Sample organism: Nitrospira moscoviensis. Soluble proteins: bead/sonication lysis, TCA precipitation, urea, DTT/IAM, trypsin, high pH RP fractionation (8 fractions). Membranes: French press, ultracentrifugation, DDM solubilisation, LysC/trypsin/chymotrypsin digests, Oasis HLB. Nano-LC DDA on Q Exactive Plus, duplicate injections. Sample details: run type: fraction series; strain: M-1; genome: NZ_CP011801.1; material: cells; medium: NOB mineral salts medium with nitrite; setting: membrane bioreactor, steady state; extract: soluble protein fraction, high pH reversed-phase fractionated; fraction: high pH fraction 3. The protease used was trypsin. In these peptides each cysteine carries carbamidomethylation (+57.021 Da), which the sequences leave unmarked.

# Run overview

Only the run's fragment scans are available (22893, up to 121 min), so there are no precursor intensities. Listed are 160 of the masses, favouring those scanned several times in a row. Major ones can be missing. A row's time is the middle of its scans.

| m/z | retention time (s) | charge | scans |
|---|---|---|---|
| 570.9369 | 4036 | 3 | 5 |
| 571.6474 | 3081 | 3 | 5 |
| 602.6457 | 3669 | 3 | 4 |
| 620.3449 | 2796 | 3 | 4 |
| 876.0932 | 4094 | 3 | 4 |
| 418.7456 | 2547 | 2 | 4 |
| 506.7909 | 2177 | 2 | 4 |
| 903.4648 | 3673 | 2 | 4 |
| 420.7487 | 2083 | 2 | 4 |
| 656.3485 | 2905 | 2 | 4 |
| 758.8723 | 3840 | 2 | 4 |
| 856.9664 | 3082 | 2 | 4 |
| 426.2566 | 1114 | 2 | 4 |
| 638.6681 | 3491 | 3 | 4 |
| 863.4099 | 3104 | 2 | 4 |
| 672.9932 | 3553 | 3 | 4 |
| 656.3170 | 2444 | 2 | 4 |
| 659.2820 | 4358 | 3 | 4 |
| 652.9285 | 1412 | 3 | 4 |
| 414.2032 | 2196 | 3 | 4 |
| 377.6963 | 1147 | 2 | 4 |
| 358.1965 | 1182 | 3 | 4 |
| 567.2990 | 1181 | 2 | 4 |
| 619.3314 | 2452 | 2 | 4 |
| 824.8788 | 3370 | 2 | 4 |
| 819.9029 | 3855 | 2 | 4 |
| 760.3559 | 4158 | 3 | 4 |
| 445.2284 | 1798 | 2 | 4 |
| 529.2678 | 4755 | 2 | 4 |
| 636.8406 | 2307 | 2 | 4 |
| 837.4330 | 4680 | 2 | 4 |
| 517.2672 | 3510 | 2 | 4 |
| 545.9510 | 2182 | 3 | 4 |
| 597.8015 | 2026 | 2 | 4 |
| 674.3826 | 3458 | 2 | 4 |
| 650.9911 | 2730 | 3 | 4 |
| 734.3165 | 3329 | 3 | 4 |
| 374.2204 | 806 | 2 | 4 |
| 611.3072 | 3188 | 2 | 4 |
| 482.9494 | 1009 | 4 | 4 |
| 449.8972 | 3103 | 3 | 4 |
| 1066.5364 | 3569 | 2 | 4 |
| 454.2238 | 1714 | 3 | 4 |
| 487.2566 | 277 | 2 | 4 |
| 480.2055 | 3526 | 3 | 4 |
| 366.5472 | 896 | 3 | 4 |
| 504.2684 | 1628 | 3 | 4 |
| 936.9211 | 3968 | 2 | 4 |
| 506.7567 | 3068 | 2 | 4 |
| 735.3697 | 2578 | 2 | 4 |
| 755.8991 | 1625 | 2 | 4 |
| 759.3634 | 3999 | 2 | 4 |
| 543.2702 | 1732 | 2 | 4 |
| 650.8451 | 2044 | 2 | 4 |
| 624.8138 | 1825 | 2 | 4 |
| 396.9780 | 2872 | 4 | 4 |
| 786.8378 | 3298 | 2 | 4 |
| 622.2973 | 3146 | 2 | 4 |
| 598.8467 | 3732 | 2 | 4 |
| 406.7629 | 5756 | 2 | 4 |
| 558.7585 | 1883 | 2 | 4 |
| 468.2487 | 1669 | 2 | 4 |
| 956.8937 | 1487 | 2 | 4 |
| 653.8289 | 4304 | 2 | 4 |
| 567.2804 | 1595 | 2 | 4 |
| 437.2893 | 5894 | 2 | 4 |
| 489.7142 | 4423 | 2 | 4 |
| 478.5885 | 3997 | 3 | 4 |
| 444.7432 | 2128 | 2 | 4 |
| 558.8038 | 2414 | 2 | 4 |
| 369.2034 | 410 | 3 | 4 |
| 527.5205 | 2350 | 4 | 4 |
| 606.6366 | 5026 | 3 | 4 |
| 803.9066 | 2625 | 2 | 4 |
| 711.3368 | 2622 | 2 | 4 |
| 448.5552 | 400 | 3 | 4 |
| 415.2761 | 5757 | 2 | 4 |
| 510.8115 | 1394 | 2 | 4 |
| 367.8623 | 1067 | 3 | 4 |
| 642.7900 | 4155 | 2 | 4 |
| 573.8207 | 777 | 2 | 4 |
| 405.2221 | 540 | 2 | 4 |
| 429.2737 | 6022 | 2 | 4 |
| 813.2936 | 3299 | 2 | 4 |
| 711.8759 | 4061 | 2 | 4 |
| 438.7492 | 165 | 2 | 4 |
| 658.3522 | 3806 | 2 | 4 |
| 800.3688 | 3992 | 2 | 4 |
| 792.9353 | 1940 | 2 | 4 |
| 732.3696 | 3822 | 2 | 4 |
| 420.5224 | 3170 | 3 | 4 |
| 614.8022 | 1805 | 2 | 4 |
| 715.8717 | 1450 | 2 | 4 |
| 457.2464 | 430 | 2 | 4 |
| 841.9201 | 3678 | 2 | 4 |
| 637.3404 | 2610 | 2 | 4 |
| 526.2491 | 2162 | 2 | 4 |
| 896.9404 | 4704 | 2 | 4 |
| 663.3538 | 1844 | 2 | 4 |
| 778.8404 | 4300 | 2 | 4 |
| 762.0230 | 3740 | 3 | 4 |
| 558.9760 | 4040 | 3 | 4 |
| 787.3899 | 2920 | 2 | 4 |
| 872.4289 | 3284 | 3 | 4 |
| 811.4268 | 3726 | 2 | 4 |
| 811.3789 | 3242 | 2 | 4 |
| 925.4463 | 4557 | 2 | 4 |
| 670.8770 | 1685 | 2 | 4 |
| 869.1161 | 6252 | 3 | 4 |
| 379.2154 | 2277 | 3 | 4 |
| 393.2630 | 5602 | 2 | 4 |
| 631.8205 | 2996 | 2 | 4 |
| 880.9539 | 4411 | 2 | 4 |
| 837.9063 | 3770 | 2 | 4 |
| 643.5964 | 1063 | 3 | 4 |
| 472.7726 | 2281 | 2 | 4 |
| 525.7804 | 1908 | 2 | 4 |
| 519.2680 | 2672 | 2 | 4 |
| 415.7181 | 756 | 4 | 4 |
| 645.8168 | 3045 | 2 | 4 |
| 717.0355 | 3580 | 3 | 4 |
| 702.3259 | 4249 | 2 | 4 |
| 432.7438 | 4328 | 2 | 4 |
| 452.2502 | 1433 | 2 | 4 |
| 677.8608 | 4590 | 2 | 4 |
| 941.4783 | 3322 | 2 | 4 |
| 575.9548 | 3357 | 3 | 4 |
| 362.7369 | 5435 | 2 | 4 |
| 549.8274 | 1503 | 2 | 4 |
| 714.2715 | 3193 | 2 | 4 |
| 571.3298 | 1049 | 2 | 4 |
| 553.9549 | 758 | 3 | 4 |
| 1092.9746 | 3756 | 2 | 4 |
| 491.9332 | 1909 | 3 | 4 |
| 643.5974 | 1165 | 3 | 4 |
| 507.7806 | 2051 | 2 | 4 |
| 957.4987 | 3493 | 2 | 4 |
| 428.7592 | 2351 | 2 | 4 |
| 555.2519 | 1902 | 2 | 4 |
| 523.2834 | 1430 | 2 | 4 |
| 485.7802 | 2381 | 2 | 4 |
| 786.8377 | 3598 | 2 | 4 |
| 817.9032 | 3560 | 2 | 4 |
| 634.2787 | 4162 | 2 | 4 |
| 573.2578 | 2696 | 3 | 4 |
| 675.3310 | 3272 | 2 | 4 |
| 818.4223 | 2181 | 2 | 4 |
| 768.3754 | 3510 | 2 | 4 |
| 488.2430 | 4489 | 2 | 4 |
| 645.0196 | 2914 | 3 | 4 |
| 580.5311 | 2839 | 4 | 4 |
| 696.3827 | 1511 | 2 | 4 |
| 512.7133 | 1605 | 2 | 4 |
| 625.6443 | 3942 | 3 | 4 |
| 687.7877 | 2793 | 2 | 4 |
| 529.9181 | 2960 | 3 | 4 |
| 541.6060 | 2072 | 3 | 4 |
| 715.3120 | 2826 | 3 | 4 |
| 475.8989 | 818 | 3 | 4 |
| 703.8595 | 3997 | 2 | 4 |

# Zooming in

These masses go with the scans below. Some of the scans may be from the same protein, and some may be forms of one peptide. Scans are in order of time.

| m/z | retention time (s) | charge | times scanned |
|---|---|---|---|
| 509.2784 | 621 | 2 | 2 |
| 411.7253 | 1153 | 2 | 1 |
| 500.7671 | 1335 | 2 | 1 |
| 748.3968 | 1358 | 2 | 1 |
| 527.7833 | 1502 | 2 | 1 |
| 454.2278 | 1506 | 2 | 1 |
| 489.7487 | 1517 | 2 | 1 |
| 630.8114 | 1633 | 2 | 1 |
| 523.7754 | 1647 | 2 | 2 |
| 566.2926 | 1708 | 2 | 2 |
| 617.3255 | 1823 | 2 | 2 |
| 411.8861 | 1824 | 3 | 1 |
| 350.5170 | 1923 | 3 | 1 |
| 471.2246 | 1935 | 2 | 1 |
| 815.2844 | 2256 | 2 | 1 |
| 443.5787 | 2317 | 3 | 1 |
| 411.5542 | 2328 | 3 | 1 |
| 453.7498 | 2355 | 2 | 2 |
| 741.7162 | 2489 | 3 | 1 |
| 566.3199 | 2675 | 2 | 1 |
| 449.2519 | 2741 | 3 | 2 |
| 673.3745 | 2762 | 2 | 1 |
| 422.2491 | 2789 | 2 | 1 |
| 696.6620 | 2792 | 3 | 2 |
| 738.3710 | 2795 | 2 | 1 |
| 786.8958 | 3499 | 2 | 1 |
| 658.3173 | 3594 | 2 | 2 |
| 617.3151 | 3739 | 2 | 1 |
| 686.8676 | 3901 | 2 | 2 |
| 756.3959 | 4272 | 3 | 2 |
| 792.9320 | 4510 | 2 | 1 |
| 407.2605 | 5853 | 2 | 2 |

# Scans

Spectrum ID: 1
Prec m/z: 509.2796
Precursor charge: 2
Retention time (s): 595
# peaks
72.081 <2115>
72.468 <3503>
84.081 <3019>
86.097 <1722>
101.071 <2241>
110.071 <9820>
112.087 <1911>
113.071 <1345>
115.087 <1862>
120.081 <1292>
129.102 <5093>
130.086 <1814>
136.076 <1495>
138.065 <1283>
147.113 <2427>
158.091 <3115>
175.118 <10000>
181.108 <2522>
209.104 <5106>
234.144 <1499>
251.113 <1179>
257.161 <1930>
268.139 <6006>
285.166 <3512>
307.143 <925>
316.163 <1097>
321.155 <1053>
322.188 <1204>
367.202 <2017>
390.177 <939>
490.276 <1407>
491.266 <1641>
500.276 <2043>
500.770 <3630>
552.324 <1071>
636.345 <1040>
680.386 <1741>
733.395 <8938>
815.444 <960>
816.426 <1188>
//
Best hit: QRPAVQYR (prob. 0.99)
Source protein: UDP-N-acetylmuramoyl-L-alanyl-D-glutamate--2,6-diaminopimelate ligase (murE, A0A0K2G7X0)
Peak annotations: {"175.12": "y1", "636.35": "y5", "733.40": "y6", "367.20": "y6²⁺", "285.17": "b2", "552.32": "b5", "680.39": "b6", "158.09": "y1-NH3", "321.16": "y2-NH3", "268.14": "b2-NH3", "101.07": "a1", "500.28": "parent-H2O²⁺", "500.77": "parent-NH3²⁺", "72.08": "imm. V", "112.09": "imm. R-NH3", "136.08": "imm. Y"}

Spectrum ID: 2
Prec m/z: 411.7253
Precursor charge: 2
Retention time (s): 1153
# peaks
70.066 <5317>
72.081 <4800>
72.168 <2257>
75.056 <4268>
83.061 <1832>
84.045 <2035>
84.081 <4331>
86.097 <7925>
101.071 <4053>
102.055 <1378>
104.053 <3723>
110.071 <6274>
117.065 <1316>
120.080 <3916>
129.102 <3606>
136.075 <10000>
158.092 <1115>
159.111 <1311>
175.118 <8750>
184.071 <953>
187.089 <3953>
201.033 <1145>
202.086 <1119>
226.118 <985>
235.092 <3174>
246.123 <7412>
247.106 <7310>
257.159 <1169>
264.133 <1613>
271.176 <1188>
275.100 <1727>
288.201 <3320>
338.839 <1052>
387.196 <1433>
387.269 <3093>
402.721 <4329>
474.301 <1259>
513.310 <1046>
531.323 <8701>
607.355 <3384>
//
Best hit: QYGSVIR (prob. 0.99)
Source protein: Coproporphyrinogen III oxidase (hemY, A0A0K2G9A8)
Peak annotations: {"175.12": "y1", "288.20": "y2", "387.27": "y3", "474.30": "y4", "531.32": "y5", "158.09": "y1-NH3", "271.18": "y2-NH3", "513.31": "y5-H2O", "257.16": "y5-H2O²⁺", "275.10": "b2-NH3", "101.07": "a1", "264.13": "a2", "402.72": "parent-H2O²⁺", "72.08": "imm. V", "84.05": "imm. Q-NH3", "86.10": "imm. L/I", "136.08": "imm. Y"}

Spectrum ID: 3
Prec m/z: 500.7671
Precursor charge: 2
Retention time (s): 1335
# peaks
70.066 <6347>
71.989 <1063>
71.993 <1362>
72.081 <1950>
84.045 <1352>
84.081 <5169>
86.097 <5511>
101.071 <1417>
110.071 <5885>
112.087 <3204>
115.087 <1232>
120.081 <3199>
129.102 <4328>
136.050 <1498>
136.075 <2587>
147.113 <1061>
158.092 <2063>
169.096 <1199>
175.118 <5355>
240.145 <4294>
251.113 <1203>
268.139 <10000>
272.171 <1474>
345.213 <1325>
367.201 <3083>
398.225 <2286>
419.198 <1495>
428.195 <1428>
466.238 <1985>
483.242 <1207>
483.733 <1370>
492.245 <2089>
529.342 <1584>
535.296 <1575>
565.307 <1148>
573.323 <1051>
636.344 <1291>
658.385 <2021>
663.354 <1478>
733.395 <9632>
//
Against scan 1, the neutral mass is about 17.02 Da lighter. Shared peaks include that scan's y1, y5, y6 and y6²⁺. Shifted by that mass: that scan's b2 to 268.14, b5 to 535.30, b6 to 663.35.
Best hit: [Gln->pyro-Glu]-QRPAVQYR (prob. 0.99)
Source protein: UDP-N-acetylmuramoyl-L-alanyl-D-glutamate--2,6-diaminopimelate ligase (murE, A0A0K2G7X0)
Peak annotations: {"175.12": "y1", "466.24": "y3", "565.31": "y4", "636.34": "y5", "733.40": "y6", "367.20": "y6²⁺", "268.14": "b2", "535.30": "b5", "663.35": "b6", "158.09": "y1-NH3", "251.11": "b2-NH3", "419.20": "b4-NH3", "84.05": "a1", "240.15": "a2", "169.10": "internal-PA", "70.07": "imm. P", "72.08": "imm. V", "101.07": "imm. Q", "112.09": "imm. R-NH3", "136.08": "imm. Y"}

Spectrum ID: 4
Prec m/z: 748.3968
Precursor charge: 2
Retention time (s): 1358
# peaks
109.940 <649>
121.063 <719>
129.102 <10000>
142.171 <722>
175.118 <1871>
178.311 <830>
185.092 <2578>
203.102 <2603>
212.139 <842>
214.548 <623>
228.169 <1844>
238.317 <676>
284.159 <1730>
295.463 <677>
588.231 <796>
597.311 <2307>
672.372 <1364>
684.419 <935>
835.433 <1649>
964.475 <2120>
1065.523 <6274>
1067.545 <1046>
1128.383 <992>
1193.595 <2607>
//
Best hit: TTVKTEYQQQLR picked at isotope +1 (prob. 0.99)
Source protein: Uncharacterized protein (NITMOv2_1184, A0A0K2G9I3)
Peak annotations: {"175.12": "y1", "672.37": "y5", "835.43": "y6", "964.48": "y7", "1065.52": "y8", "597.31": "y9²⁺", "203.10": "b2", "185.09": "b2-H2O", "284.16": "b3-H2O", "228.17": "internal-VK"}

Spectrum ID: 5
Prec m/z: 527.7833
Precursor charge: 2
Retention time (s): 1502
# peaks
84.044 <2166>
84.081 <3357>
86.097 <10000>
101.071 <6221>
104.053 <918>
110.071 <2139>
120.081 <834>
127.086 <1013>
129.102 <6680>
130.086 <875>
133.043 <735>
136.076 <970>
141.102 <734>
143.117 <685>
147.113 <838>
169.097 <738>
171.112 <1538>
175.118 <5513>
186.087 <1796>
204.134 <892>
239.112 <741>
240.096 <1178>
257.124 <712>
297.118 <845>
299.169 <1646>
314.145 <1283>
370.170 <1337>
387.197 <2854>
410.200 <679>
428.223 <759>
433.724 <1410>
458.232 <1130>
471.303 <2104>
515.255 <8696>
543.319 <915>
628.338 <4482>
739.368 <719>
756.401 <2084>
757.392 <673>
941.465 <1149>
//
Best hit: LGQQLGAPDR (prob. 0.99)
Source protein: Tetratricopeptide repeat protein (NITMOv2_1818, A0A0K2GBB6)
Peak annotations: {"175.12": "y1", "387.20": "y3", "458.23": "y4", "515.26": "y5", "628.34": "y6", "756.40": "y7", "171.11": "b2", "299.17": "b3", "370.17": "y3-NH3", "739.37": "y7-NH3", "433.72": "y8-H2O²⁺", "410.20": "b4-NH3", "143.12": "a2", "141.10": "internal-AP-CO", "169.10": "internal-AP", "186.09": "internal-GQ", "257.12": "internal-QQ", "314.15": "internal-GQQ", "84.04": "imm. Q-NH3", "86.10": "imm. L/I", "101.07": "imm. Q"}

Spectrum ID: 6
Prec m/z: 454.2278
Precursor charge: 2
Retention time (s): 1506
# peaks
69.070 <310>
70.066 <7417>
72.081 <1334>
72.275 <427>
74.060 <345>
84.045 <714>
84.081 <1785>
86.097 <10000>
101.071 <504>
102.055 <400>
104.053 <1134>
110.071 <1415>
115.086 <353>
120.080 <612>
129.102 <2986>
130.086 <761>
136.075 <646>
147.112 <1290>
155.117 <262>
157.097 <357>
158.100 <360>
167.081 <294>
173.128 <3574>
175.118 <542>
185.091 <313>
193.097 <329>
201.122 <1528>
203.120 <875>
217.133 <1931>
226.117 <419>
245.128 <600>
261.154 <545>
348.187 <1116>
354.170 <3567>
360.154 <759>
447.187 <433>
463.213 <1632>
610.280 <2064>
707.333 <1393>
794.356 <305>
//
Best hit: ISPFDSNK (prob. 0.99)
Source protein: Peptide chain release factor 2 (prfB, A0A0K2GCL6)
Peak annotations: {"147.11": "y1", "261.15": "y2", "348.19": "y3", "463.21": "y4", "610.28": "y5", "707.33": "y6", "354.17": "y6²⁺", "201.12": "b2", "129.10": "y1-H2O", "130.09": "y1-NH3", "173.13": "a2", "157.10": "internal-SP-CO", "167.08": "internal-SP-H2O", "185.09": "internal-SP", "217.13": "internal-PF-CO", "245.13": "internal-PF", "360.15": "internal-PFD", "447.19": "internal-SPFD", "70.07": "imm. P", "84.08": "imm. K-NH3", "86.10": "imm. L/I", "120.08": "imm. F"}

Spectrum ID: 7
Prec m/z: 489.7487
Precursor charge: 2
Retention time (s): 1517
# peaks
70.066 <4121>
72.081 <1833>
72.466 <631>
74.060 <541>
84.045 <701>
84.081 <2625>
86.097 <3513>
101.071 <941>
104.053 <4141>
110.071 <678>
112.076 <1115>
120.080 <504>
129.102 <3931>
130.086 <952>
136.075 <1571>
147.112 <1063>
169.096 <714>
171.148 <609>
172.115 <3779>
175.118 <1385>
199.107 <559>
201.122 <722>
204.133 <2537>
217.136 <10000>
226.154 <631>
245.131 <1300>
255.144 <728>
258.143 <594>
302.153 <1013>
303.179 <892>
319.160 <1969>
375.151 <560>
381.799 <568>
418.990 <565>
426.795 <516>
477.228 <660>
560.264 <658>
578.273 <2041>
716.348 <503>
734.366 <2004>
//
Best hit: MIGVTGTN[Deamidated]GK (prob. 0.99)
Source protein: UDP-N-acetylmuramoyl-L-alanyl-D-glutamate--2,6-diaminopimelate ligase (murE, A0A0K2G7X0)
Peak annotations: {"147.11": "y1", "204.13": "y2", "319.16": "y3", "477.23": "y5", "578.27": "y6", "734.37": "y8", "245.13": "b2", "302.15": "b3", "129.10": "y1-H2O", "130.09": "y1-NH3", "560.26": "y6-H2O", "217.14": "a2", "201.12": "internal-VT", "258.14": "internal-GVT", "375.15": "internal-TGTN[Deamidated]", "72.08": "imm. V", "74.06": "imm. T", "84.08": "imm. K-NH3", "86.10": "imm. L/I", "104.05": "imm. M"}

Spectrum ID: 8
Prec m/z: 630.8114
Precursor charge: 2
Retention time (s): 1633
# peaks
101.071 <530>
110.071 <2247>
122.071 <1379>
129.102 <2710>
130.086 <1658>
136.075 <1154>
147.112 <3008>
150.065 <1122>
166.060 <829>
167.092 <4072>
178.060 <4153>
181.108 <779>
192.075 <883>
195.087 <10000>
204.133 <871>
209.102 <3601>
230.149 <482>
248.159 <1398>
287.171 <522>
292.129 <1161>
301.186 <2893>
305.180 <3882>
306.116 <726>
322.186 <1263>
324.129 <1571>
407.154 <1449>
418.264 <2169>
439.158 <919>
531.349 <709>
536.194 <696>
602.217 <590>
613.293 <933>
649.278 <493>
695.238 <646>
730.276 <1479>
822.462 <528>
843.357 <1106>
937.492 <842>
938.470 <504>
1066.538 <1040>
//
Best hit: GHEDYQIIGTK (prob. 0.99)
Source protein: UDP-N-acetylmuramoyl-L-alanyl-D-glutamate--2,6-diaminopimelate ligase (murE, A0A0K2G7X0)
Peak annotations: {"147.11": "y1", "248.16": "y2", "305.18": "y3", "418.26": "y4", "531.35": "y5", "822.46": "y7", "937.49": "y8", "1066.54": "y9", "195.09": "b2", "324.13": "b3", "439.16": "b4", "602.22": "b5", "730.28": "b6", "843.36": "b7", "129.10": "y1-H2O", "130.09": "y1-NH3", "230.15": "y2-H2O", "287.17": "y3-H2O", "306.12": "b3-H2O", "167.09": "a2", "292.13": "internal-YQ", "407.15": "internal-DYQ", "536.19": "internal-EDYQ", "101.07": "imm. Q", "110.07": "imm. H", "136.08": "imm. Y"}

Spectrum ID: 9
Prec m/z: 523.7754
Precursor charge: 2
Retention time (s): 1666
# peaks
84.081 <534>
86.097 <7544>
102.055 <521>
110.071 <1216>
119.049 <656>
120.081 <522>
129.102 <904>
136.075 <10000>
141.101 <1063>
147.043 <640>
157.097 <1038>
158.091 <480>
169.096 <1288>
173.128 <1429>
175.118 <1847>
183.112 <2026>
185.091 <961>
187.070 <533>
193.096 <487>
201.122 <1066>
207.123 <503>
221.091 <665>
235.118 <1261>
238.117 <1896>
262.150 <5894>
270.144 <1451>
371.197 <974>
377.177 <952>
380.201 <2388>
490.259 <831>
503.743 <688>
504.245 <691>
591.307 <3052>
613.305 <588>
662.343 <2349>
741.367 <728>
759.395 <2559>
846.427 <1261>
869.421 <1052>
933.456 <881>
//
Best hit: LSTLQDVDR (prob. 0.98)
Source protein: Multidrug resistance ABC transporter ATP-binding and permease (NITMOv2_2407, A0A0K2GDZ0)
Peak annotations: {"175.12": "y1", "846.43": "y7", "933.46": "y8", "201.12": "b2", "158.09": "y1-NH3", "183.11": "b2-H2O", "173.13": "a2", "86.10": "imm. L/I"}

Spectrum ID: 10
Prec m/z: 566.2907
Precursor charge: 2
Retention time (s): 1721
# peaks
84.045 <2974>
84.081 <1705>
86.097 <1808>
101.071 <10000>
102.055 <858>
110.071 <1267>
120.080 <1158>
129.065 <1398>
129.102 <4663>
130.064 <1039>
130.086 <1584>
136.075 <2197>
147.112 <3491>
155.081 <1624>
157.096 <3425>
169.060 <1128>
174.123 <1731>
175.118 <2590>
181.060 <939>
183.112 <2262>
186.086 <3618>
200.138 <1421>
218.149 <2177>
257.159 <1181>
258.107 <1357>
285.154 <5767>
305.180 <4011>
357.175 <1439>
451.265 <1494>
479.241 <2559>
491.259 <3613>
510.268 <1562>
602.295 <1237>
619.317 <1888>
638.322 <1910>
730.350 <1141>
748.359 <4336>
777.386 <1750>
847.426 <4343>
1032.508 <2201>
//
Best hit: VGQVEQWSAK (prob. 0.99)
Source protein: Thiopurine S-methyltransferase (tpm, A0A0K2GB89)
Peak annotations: {"147.11": "y1", "218.15": "y2", "305.18": "y3", "491.26": "y4", "619.32": "y5", "748.36": "y6", "847.43": "y7", "1032.51": "y9", "157.10": "b2", "285.15": "b3", "130.09": "y1-NH3", "200.14": "y2-H2O", "602.30": "y5-NH3", "730.35": "y6-H2O", "479.24": "y8-H2O²⁺", "129.10": "a2", "257.16": "a3", "186.09": "internal-GQ", "258.11": "internal-EQ", "357.18": "internal-QVE", "84.05": "imm. E-H2O", "84.08": "imm. K-NH3", "101.07": "imm. Q", "102.06": "imm. E"}

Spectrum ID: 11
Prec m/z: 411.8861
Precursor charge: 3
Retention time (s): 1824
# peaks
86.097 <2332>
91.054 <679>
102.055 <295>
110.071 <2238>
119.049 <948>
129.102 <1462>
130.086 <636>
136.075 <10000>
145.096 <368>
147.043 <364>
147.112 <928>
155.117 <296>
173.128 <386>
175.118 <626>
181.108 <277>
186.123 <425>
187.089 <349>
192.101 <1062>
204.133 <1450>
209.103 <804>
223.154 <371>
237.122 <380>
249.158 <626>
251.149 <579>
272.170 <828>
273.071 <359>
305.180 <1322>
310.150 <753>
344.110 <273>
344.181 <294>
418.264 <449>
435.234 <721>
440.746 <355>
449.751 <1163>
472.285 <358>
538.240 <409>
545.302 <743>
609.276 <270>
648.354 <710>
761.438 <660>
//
Best hit: YTAHLTEITGK (prob. 0.99)
Source protein: Thiopurine S-methyltransferase (tpm, A0A0K2GB89)
Peak annotations: {"147.11": "y1", "204.13": "y2", "305.18": "y3", "418.26": "y4", "648.35": "y6", "761.44": "y7", "449.75": "y8²⁺", "129.10": "y1-H2O", "130.09": "y1-NH3", "186.12": "y2-H2O", "440.75": "y8-H2O²⁺", "237.12": "a2", "181.11": "internal-AH-CO", "209.10": "internal-AH", "223.15": "internal-HL-CO", "251.15": "internal-HL", "310.15": "internal-TAH", "344.18": "internal-LTE", "86.10": "imm. L/I", "102.06": "imm. E", "110.07": "imm. H", "136.08": "imm. Y"}

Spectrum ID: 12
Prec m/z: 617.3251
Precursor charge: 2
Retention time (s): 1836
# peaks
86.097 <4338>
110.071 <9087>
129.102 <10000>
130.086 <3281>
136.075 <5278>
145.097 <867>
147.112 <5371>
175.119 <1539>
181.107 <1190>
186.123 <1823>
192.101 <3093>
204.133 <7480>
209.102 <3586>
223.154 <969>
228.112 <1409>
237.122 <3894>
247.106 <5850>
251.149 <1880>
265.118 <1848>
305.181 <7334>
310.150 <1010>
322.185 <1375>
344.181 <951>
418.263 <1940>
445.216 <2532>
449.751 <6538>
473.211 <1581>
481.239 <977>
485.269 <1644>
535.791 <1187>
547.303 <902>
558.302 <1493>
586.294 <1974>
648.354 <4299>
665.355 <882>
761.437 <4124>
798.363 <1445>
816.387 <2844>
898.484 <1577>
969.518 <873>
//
The same neutral mass as scan 11, in a different charge state and at about the same time. The peaks in common include scan 11's y1, y2, y3, y4, y6, y7 and y8²⁺.
Best hit: YTAHLTEITGK (prob. 0.99)
Source protein: Thiopurine S-methyltransferase (tpm, A0A0K2GB89)
Peak annotations: {"147.11": "y1", "204.13": "y2", "305.18": "y3", "418.26": "y4", "547.30": "y5", "648.35": "y6", "761.44": "y7", "898.48": "y8", "449.75": "y8²⁺", "485.27": "y9²⁺", "535.79": "y10²⁺", "265.12": "b2", "473.21": "b4", "586.29": "b5", "816.39": "b7", "129.10": "y1-H2O", "130.09": "y1-NH3", "186.12": "y2-H2O", "247.11": "b2-H2O", "798.36": "b7-H2O", "237.12": "a2", "445.22": "a4", "558.30": "a5", "181.11": "internal-AH-CO", "209.10": "internal-AH", "223.15": "internal-HL-CO", "251.15": "internal-HL", "310.15": "internal-TAH", "322.19": "internal-AHL", "344.18": "internal-LTE", "481.24": "internal-HLTE", "86.10": "imm. L/I", "110.07": "imm. H", "136.08": "imm. Y"}

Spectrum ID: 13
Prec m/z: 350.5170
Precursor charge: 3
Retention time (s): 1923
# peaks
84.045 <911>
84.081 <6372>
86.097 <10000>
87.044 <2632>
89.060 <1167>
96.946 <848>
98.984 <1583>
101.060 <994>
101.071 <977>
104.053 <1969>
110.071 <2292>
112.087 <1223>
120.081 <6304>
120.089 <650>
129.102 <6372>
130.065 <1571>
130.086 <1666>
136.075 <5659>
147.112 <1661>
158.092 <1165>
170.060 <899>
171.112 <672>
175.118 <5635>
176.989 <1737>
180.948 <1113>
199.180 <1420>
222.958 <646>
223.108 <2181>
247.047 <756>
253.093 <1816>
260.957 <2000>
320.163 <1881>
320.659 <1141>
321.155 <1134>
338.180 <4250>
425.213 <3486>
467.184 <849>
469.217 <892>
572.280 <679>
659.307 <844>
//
Best hit: VKYSFSYR (prob. 0.98)
Source protein: Putative Thioredoxin (NITMOv2_2266, A0A0K2GDI8)
Peak annotations: {"175.12": "y1", "338.18": "y2", "425.21": "y3", "572.28": "y4", "659.31": "y5", "158.09": "y1-NH3", "321.16": "y2-NH3", "84.08": "imm. K-NH3", "112.09": "imm. R-NH3", "120.08": "imm. F", "136.08": "imm. Y"}

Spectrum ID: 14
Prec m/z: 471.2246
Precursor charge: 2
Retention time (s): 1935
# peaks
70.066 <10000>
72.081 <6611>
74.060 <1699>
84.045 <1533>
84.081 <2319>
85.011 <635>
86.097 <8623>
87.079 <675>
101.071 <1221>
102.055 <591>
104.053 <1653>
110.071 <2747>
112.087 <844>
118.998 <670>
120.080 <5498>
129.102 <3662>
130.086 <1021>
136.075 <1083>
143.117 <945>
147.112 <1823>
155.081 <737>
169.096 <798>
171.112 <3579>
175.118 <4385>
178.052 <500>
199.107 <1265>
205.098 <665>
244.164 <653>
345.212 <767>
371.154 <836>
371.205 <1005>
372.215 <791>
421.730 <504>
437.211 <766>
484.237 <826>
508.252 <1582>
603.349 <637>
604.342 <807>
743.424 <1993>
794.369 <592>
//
Best hit: FGTQAFDR (prob. 0.99)
Source protein: Coproporphyrinogen III oxidase (hemY, A0A0K2G9A8)
Peak annotations: {"175.12": "y1", "437.21": "y3", "508.25": "y4", "794.37": "y7", "205.10": "b2", "74.06": "imm. T", "84.05": "imm. Q-NH3", "101.07": "imm. Q", "112.09": "imm. R-NH3", "120.08": "imm. F"}

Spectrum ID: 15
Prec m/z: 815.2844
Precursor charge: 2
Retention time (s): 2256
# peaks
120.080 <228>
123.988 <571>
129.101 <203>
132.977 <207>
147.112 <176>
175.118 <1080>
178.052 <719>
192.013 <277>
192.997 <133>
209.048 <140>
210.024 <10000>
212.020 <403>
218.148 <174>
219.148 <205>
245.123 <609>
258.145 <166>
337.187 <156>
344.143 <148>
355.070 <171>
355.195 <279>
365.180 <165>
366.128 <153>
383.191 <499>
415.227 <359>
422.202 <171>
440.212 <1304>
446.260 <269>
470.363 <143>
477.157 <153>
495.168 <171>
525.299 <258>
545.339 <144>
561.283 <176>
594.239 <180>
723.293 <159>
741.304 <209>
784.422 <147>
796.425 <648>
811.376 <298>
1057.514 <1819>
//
Best hit: unknown

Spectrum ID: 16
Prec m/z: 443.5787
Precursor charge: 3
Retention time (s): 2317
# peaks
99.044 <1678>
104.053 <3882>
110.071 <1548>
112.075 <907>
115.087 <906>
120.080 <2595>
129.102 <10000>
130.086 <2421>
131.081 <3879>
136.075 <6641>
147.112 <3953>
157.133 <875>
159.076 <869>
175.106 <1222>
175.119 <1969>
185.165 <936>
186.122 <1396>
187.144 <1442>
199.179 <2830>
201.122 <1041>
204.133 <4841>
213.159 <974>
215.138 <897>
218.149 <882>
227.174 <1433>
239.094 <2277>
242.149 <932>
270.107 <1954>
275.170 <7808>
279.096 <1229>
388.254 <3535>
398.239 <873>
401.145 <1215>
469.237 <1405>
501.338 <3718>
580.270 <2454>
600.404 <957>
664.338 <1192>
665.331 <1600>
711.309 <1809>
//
Best hit: EAKPGDMVLIAGK (prob. 0.99)
Source protein: UDP-N-acetylmuramoyl-L-alanyl-D-glutamate--2,6-diaminopimelate ligase (murE, A0A0K2G7X0)
Peak annotations: {"147.11": "y1", "204.13": "y2", "275.17": "y3", "388.25": "y4", "501.34": "y5", "600.40": "y6", "129.10": "y1-H2O", "130.09": "y1-NH3", "186.12": "y2-H2O", "580.27": "b6-H2O", "711.31": "b7-H2O", "242.15": "internal-IAG", "270.11": "internal-PGD", "401.15": "internal-PGDM", "104.05": "imm. M"}

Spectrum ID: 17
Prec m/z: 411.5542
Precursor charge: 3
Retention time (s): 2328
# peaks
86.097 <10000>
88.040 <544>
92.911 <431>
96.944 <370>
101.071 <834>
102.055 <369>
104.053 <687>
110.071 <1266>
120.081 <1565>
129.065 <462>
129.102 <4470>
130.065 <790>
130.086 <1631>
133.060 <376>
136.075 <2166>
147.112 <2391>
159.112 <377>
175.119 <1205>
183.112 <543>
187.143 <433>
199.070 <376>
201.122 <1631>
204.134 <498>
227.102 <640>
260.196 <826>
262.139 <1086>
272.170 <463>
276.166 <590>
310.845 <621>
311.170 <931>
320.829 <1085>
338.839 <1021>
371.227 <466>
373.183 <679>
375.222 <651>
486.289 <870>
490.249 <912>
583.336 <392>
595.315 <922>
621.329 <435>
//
Best hit: unidentified

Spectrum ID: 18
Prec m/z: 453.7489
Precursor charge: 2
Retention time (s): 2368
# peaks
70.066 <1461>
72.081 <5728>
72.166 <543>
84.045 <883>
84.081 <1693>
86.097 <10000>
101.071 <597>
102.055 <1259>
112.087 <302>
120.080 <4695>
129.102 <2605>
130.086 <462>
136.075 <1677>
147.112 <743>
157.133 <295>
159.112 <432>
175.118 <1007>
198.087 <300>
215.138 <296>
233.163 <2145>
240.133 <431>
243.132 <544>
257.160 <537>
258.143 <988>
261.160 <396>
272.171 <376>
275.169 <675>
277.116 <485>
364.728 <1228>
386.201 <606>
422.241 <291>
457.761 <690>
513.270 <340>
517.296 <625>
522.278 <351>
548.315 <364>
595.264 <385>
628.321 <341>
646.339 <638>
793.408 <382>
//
Best hit: LFELEQK (prob. 0.99)
Source protein: Peptide chain release factor 2 (prfB, A0A0K2GCL6)
Peak annotations: {"147.11": "y1", "275.17": "y2", "517.30": "y4", "646.34": "y5", "793.41": "y6", "261.16": "b2", "129.10": "y1-H2O", "130.09": "y1-NH3", "257.16": "y2-H2O", "258.14": "y2-NH3", "386.20": "y3-H2O", "628.32": "y5-H2O", "233.16": "a2", "215.14": "internal-EL-CO", "243.13": "internal-EL", "277.12": "internal-FE", "84.05": "imm. E-H2O", "84.08": "imm. K-NH3", "86.10": "imm. L/I", "101.07": "imm. Q", "102.06": "imm. E", "120.08": "imm. F"}

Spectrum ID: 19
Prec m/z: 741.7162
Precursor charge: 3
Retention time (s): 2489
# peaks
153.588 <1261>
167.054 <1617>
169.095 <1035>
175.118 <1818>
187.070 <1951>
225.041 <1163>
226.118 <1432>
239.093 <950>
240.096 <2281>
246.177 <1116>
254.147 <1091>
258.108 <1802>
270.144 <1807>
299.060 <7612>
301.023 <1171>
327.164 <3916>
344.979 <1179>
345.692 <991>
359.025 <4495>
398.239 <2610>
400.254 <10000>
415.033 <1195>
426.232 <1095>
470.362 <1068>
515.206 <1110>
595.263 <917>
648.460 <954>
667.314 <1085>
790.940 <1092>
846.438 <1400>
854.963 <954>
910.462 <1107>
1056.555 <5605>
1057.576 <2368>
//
Best hit: unidentified

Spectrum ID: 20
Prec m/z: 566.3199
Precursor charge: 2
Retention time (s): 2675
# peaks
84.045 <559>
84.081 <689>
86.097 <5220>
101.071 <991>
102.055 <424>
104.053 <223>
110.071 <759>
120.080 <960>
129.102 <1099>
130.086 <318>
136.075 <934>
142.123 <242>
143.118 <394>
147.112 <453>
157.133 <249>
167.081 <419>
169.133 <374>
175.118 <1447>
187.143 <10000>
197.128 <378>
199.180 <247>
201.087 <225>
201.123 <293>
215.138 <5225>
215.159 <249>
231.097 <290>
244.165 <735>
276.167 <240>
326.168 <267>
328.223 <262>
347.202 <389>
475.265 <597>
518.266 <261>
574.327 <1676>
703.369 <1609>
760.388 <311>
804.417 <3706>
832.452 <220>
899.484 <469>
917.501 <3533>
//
Best hit: TLLTEVQTAR (prob. 0.99)
Source protein: RNA polymerase sigma factor (rpoD, A0A0K2G796)
Peak annotations: {"175.12": "y1", "347.20": "y3", "475.27": "y4", "574.33": "y5", "703.37": "y6", "804.42": "y7", "917.50": "y8", "215.14": "b2", "328.22": "b3", "899.48": "y8-H2O", "197.13": "b2-H2O", "187.14": "a2", "231.10": "internal-TE", "84.05": "imm. E-H2O", "86.10": "imm. L/I", "101.07": "imm. Q", "102.06": "imm. E"}

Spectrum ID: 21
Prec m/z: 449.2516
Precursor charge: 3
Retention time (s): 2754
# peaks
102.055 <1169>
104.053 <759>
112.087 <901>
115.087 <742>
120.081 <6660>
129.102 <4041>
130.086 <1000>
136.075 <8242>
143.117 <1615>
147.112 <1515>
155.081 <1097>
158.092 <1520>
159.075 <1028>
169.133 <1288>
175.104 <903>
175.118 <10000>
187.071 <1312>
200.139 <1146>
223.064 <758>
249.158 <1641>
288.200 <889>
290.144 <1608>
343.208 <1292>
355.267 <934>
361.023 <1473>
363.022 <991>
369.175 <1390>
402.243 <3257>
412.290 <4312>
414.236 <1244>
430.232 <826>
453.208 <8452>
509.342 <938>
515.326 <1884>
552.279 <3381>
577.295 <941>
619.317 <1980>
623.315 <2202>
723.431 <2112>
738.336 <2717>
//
Best hit: KILGPVDAVYDR (prob. 0.99)
Source protein: Thiopurine S-methyltransferase (tpm, A0A0K2GB89)
Peak annotations: {"175.12": "y1", "290.14": "y2", "453.21": "y3", "552.28": "y4", "623.32": "y5", "738.34": "y6", "355.27": "b3", "412.29": "b4", "509.34": "b5", "723.43": "b7", "158.09": "y1-NH3", "169.13": "b3-H2O²⁺", "155.08": "internal-GP", "159.08": "internal-DA-CO", "187.07": "internal-DA", "369.18": "internal-GPVD", "112.09": "imm. R-NH3", "136.08": "imm. Y"}

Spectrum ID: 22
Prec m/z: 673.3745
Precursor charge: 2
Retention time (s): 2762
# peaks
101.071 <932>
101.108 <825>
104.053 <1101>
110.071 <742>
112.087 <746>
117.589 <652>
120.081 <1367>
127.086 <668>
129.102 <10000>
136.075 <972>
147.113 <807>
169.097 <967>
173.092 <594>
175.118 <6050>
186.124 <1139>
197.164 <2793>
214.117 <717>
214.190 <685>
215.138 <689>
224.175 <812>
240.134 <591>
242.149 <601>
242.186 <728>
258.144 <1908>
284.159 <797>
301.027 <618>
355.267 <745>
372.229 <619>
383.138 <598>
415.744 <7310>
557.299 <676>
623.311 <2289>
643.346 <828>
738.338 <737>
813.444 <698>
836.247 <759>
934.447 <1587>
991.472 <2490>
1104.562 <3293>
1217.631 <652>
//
Same neutral mass as scan 21, in a different charge state and at about the same time. Recurring here: that scan's b3, y1, y5 and y6.
Best hit: KILGPVDAVYDR (prob. 0.99)
Source protein: Thiopurine S-methyltransferase (tpm, A0A0K2GB89)
Peak annotations: {"175.12": "y1", "623.31": "y5", "738.34": "y6", "934.45": "y8", "991.47": "y9", "1104.56": "y10", "1217.63": "y11", "242.19": "b2", "355.27": "b3", "224.18": "b2-H2O", "101.11": "a1", "214.19": "a2", "112.09": "imm. R-NH3", "136.08": "imm. Y"}

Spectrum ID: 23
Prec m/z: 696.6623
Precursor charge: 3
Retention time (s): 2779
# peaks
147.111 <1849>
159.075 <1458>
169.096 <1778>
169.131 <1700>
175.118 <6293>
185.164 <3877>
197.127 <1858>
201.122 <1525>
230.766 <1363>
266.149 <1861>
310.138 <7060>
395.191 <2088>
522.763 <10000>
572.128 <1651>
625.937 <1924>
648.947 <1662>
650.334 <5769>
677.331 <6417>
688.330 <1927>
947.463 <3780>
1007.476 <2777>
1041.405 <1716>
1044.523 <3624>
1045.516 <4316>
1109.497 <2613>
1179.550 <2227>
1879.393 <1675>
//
Best hit: ASGFDSGLPPDPPAEPGPSHR (prob. 0.90)
Source protein: HEAT repeat domain-containing protein (NITMOv2_0190, A0A0K2G6S4)
Peak annotations: {"175.12": "y1", "650.33": "y6", "947.46": "y9", "1044.52": "y10", "522.76": "y10²⁺", "677.33": "y13²⁺", "159.08": "b2", "169.10": "internal-PA", "266.15": "internal-PPA", "310.14": "internal-PPD", "395.19": "internal-PPAE"}

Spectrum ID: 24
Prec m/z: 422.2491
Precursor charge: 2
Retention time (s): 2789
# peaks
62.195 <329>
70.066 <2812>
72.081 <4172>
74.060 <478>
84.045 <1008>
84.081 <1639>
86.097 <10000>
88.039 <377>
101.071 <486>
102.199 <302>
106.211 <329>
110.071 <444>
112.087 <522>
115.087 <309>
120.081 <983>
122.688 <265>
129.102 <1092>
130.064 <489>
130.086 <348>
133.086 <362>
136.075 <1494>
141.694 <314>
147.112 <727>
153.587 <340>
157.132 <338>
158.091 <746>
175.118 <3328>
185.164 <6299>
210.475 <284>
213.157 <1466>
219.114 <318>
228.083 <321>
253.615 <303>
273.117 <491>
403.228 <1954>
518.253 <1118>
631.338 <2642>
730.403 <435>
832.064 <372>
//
Best hit: LVLDLDR (prob. 0.99)
Source protein: N-acetylmuramoyl-L-alanine amidase (NITMOv2_3464, A0A0K2GFY4)
Peak annotations: {"175.12": "y1", "403.23": "y3", "518.25": "y4", "631.34": "y5", "730.40": "y6", "213.16": "b2", "158.09": "y1-NH3", "273.12": "y2-NH3", "185.16": "a2", "72.08": "imm. V", "86.10": "imm. L/I", "88.04": "imm. D", "112.09": "imm. R-NH3"}

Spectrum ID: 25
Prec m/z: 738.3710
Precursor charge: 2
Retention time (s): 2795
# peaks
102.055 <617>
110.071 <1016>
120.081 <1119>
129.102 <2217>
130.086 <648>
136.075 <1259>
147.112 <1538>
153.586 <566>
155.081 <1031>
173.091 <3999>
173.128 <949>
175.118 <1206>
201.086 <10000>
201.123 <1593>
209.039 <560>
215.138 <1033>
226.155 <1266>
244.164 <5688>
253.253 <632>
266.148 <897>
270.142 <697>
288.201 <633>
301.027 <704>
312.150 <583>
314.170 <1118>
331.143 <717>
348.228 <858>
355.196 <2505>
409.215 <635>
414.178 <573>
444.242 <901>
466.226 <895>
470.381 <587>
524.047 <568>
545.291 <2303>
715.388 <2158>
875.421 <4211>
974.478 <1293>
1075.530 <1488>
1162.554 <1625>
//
Best hit: AELSTVCGITAEPK (prob. 0.99)
Source protein: Coproporphyrinogen III oxidase (hemY, A0A0K2G9A8)
Peak annotations: {"147.11": "y1", "244.16": "y2", "444.24": "y4", "545.29": "y5", "715.39": "y7", "875.42": "y8", "974.48": "y9", "1075.53": "y10", "1162.55": "y11", "201.09": "b2", "314.17": "b3", "129.10": "y1-H2O", "130.09": "y1-NH3", "226.16": "y2-H2O", "355.20": "y3-H2O", "173.09": "a2", "173.13": "internal-LS-CO", "201.12": "internal-LS", "215.14": "internal-IT", "331.14": "internal-CGI", "102.06": "imm. E"}

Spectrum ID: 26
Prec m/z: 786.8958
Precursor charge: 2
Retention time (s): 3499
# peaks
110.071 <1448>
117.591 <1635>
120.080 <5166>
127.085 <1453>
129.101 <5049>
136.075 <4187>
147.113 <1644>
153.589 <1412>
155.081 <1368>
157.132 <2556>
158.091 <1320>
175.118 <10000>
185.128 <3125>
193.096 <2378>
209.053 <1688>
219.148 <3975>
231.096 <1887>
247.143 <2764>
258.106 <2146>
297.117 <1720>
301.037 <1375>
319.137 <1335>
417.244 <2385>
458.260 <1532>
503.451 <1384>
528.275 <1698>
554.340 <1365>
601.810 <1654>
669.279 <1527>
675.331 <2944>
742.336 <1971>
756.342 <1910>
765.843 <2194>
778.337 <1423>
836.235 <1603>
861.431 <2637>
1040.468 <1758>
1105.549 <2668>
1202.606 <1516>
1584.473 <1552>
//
Best hit: LAEGPPFSVNADEVK (prob. 0.90)
Source protein: Thiopurine S-methyltransferase (tpm, A0A0K2GB89)
Peak annotations: {"147.11": "y1", "675.33": "y6", "861.43": "y8", "1105.55": "y10", "1202.61": "y11", "601.81": "y11²⁺", "185.13": "b2", "129.10": "y1-H2O", "157.13": "a2", "258.11": "internal-AEG", "120.08": "imm. F"}

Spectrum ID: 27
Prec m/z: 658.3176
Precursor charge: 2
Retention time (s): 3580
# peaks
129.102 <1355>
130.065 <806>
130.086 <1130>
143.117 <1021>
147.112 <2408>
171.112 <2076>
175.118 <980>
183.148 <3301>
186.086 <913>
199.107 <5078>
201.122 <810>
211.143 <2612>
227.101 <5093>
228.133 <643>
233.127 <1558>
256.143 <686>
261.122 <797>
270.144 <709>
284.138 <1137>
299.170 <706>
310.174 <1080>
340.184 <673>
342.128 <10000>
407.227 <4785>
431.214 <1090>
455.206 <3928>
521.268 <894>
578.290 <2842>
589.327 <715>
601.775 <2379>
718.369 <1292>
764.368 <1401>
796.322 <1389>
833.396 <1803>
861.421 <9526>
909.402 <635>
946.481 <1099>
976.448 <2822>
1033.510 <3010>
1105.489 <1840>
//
Best hit: LPEDPWGNPYK (prob. 0.99)
Source protein: Type II secretion system core protein G (gspG, A0A0K2GCE2)
Peak annotations: {"147.11": "y1", "310.17": "y2", "407.23": "y3", "521.27": "y4", "578.29": "y5", "764.37": "y6", "861.42": "y7", "431.21": "y7²⁺", "976.45": "y8", "1105.49": "y9", "601.78": "y10²⁺", "211.14": "b2", "340.18": "b3", "455.21": "b4", "909.40": "b8", "129.10": "y1-H2O", "130.09": "y1-NH3", "183.15": "a2", "199.11": "internal-PE-CO", "227.10": "internal-PE", "233.13": "internal-PY-CO", "256.14": "internal-PW-CO", "261.12": "internal-PY", "284.14": "internal-PW", "342.13": "internal-PED"}

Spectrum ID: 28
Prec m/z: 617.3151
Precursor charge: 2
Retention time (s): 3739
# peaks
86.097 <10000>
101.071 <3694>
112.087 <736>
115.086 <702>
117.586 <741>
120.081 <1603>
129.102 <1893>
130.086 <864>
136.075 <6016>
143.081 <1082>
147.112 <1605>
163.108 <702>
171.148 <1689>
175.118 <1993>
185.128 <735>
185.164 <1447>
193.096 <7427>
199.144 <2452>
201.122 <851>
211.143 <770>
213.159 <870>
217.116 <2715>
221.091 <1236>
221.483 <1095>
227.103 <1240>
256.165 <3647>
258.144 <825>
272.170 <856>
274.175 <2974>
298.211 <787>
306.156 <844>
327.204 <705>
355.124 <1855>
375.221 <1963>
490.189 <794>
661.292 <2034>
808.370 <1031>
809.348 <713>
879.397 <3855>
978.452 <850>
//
Best hit: AALVAFPEEMR (prob. 0.99)
Source protein: Thiopurine S-methyltransferase (tpm, A0A0K2GB89)
Peak annotations: {"175.12": "y1", "306.16": "y2", "661.29": "y5", "808.37": "y6", "879.40": "y7", "978.45": "y8", "143.08": "b2", "256.17": "b3", "115.09": "a2", "86.10": "imm. L/I", "112.09": "imm. R-NH3", "120.08": "imm. F"}

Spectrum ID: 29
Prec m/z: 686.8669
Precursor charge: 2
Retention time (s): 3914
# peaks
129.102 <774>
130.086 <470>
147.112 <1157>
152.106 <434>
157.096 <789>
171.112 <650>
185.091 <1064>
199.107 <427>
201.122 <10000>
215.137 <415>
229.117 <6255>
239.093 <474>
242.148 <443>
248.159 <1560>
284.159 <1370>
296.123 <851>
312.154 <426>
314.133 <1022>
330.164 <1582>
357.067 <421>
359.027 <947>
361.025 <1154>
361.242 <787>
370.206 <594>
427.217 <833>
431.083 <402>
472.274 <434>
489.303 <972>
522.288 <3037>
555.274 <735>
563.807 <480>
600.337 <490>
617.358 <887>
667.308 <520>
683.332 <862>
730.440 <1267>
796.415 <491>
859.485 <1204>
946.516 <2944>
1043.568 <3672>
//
Best hit: DLTPSELQQLTK (prob. 0.99)
Source protein: Uncharacterized protein (NITMOv2_1184, A0A0K2G9I3)
Peak annotations: {"147.11": "y1", "248.16": "y2", "361.24": "y3", "489.30": "y4", "617.36": "y5", "730.44": "y6", "859.49": "y7", "946.52": "y8", "1043.57": "y9", "522.29": "y9²⁺", "229.12": "b2", "330.16": "b3", "427.22": "b4", "129.10": "y1-H2O", "130.09": "y1-NH3", "472.27": "y4-NH3", "600.34": "y5-NH3", "563.81": "y10-H2O²⁺", "312.15": "b3-H2O", "201.12": "a2", "157.10": "internal-PS-CO", "171.11": "internal-TP-CO", "185.09": "internal-PS", "199.11": "internal-TP", "215.14": "internal-LT", "242.15": "internal-LQ", "296.12": "internal-PSE-H2O", "314.13": "internal-PSE", "370.21": "internal-LQQ", "555.27": "internal-PSELQ", "683.33": "internal-PSELQQ"}

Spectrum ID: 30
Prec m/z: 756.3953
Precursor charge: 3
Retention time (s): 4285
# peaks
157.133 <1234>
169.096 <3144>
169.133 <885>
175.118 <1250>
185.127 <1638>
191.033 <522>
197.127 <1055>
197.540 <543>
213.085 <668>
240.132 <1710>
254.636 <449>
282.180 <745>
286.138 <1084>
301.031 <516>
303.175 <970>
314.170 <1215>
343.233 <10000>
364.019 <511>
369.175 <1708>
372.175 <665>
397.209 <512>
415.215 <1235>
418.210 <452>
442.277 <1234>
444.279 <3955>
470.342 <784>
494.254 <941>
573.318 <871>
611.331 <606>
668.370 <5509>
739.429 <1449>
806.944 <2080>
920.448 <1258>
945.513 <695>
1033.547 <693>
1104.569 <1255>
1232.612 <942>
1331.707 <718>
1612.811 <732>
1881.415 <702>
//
Best hit: IGDPAAEPALVQALHDPEPAVR picked at isotope +1 (prob. 0.90)
Source protein: HEAT repeat domain-containing protein (NITMOv2_0190, A0A0K2G6S4)
Peak annotations: {"175.12": "y1", "442.28": "y4", "668.37": "y6", "920.45": "y8", "1033.55": "y9", "1104.57": "y10", "1331.71": "y12", "806.94": "y15²⁺", "286.14": "b3", "240.13": "internal-PAA", "282.18": "internal-PAL", "369.18": "internal-PAAE", "397.21": "internal-EPAV"}

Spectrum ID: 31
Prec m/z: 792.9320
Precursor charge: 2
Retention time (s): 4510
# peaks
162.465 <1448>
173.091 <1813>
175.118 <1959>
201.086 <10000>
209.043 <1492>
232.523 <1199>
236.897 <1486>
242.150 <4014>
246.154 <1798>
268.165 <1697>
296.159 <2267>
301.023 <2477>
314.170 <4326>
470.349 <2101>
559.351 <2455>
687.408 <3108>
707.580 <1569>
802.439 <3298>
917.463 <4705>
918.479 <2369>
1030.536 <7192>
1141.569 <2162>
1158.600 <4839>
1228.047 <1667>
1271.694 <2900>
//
Best hit: EAILQLDDQSLIAR (prob. 0.99)
Source protein: Coproporphyrinogen III oxidase (hemY, A0A0K2G9A8)
Peak annotations: {"175.12": "y1", "246.15": "y2", "559.35": "y5", "687.41": "y6", "802.44": "y7", "917.46": "y8", "1030.54": "y9", "1158.60": "y10", "1271.69": "y11", "201.09": "b2", "314.17": "b3", "1141.57": "y10-NH3", "296.16": "b3-H2O", "173.09": "a2", "242.15": "internal-LQ"}

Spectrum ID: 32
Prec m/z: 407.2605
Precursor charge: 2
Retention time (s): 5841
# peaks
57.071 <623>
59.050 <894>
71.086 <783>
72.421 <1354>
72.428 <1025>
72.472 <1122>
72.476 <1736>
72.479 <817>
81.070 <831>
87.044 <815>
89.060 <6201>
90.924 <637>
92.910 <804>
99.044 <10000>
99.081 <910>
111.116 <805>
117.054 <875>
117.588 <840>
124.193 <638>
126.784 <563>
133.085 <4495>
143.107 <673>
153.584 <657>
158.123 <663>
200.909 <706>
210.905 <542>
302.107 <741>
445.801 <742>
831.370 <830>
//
Best hit: none found

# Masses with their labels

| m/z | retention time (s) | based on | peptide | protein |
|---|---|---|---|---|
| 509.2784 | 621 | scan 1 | QRPAVQYR | murE |
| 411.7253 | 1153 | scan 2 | QYGSVIR | hemY |
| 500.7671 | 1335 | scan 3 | [Gln->pyro-Glu]-QRPAVQYR | murE |
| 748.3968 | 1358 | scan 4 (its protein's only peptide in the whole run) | TTVKTEYQQQLR picked at isotope +1 | Uncharacterized protein (A0A0K2G9I3) (rests on one peptide) |
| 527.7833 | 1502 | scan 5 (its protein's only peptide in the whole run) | LGQQLGAPDR | Tetratricopeptide repeat protein (A0A0K2GBB6) (rests on one peptide) |
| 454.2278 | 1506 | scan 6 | ISPFDSNK | prfB |
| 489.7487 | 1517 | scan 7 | MIGVTGTN[Deamidated]GK | murE |
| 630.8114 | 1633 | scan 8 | GHEDYQIIGTK | murE |
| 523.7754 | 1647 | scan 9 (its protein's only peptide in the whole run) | LSTLQDVDR | Multidrug resistance ABC transporter ATP-binding and permease (A0A0K2GDZ0) (rests on one peptide) |
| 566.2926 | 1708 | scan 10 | VGQVEQWSAK | tpm |
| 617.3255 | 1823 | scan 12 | YTAHLTEITGK | tpm |
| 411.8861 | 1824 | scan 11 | YTAHLTEITGK | tpm |
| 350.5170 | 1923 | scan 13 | VKYSFSYR | Putative Thioredoxin (A0A0K2GDI8) |
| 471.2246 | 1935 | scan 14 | FGTQAFDR | hemY |
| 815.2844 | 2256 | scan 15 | unassigned | - |
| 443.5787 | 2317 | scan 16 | EAKPGDMVLIAGK | murE |
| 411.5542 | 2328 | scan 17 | unassigned | - |
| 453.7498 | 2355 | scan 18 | LFELEQK | prfB |
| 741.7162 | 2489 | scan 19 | unassigned | - |
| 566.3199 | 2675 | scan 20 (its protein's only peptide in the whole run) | TLLTEVQTAR | rpoD (rests on one peptide) |
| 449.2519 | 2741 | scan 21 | KILGPVDAVYDR | tpm |
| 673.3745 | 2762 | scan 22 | KILGPVDAVYDR | tpm |
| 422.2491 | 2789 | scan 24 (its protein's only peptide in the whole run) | LVLDLDR | N-acetylmuramoyl-L-alanine amidase (A0A0K2GFY4) (rests on one peptide) |
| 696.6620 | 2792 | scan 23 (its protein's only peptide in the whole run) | ASGFDSGLPPDPPAEPGPSHR | HEAT repeat domain-containing protein (A0A0K2G6S4) (rests on one peptide) |
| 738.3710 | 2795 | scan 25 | AELSTVCGITAEPK | hemY |
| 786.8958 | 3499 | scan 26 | LAEGPPFSVNADEVK | tpm |
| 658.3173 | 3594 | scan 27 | LPEDPWGNPYK | gspG |
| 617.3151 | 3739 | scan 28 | AALVAFPEEMR | tpm |
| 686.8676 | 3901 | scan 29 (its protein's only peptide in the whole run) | DLTPSELQQLTK | Uncharacterized protein (A0A0K2G9I3) (rests on one peptide) |
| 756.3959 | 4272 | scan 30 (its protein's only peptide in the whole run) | IGDPAAEPALVQALHDPEPAVR picked at isotope +1 | HEAT repeat domain-containing protein (A0A0K2G6S4) (rests on one peptide) |
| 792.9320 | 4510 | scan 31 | EAILQLDDQSLIAR | hemY |
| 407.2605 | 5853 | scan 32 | unassigned | - |

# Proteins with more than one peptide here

- Scans 1, 3, 7, 8 and 16: 4 peptides of UDP-N-acetylmuramoyl-L-alanyl-D-glutamate--2,6-diaminopimelate ligase (murE, A0A0K2G7X0). These scans cover residues 108-117, 434-441 and 456-479 of its 500 residues.
- Scans 2, 14, 25 and 31: 4 peptides of Coproporphyrinogen III oxidase (hemY, A0A0K2G9A8). These scans cover residues 161-168, 200-206, 383-396 and 399-412 of its 483 residues.
- Scans 4 and 29: 2 peptides of Uncharacterized protein (NITMOv2_1184, A0A0K2G9I3). These scans cover residues 2-13 and 235-246 of its 277 residues.
- Scans 6 and 18: 2 peptides of Peptide chain release factor 2 (prfB, A0A0K2GCL6). These scans cover residues 200-207 and 291-297 of its 381 residues.
- Scans 10, 11, 12, 21, 22, 26 and 28: 5 peptides of Thiopurine S-methyltransferase (tpm, A0A0K2GB89). These scans cover residues 88-97, 112-134, 137-147 and 161-175 of its 212 residues.
- Scans 23 and 30: 2 peptides of HEAT repeat domain-containing protein (NITMOv2_0190, A0A0K2G6S4). These scans cover residues 57-78 and 253-273 of its 275 residues.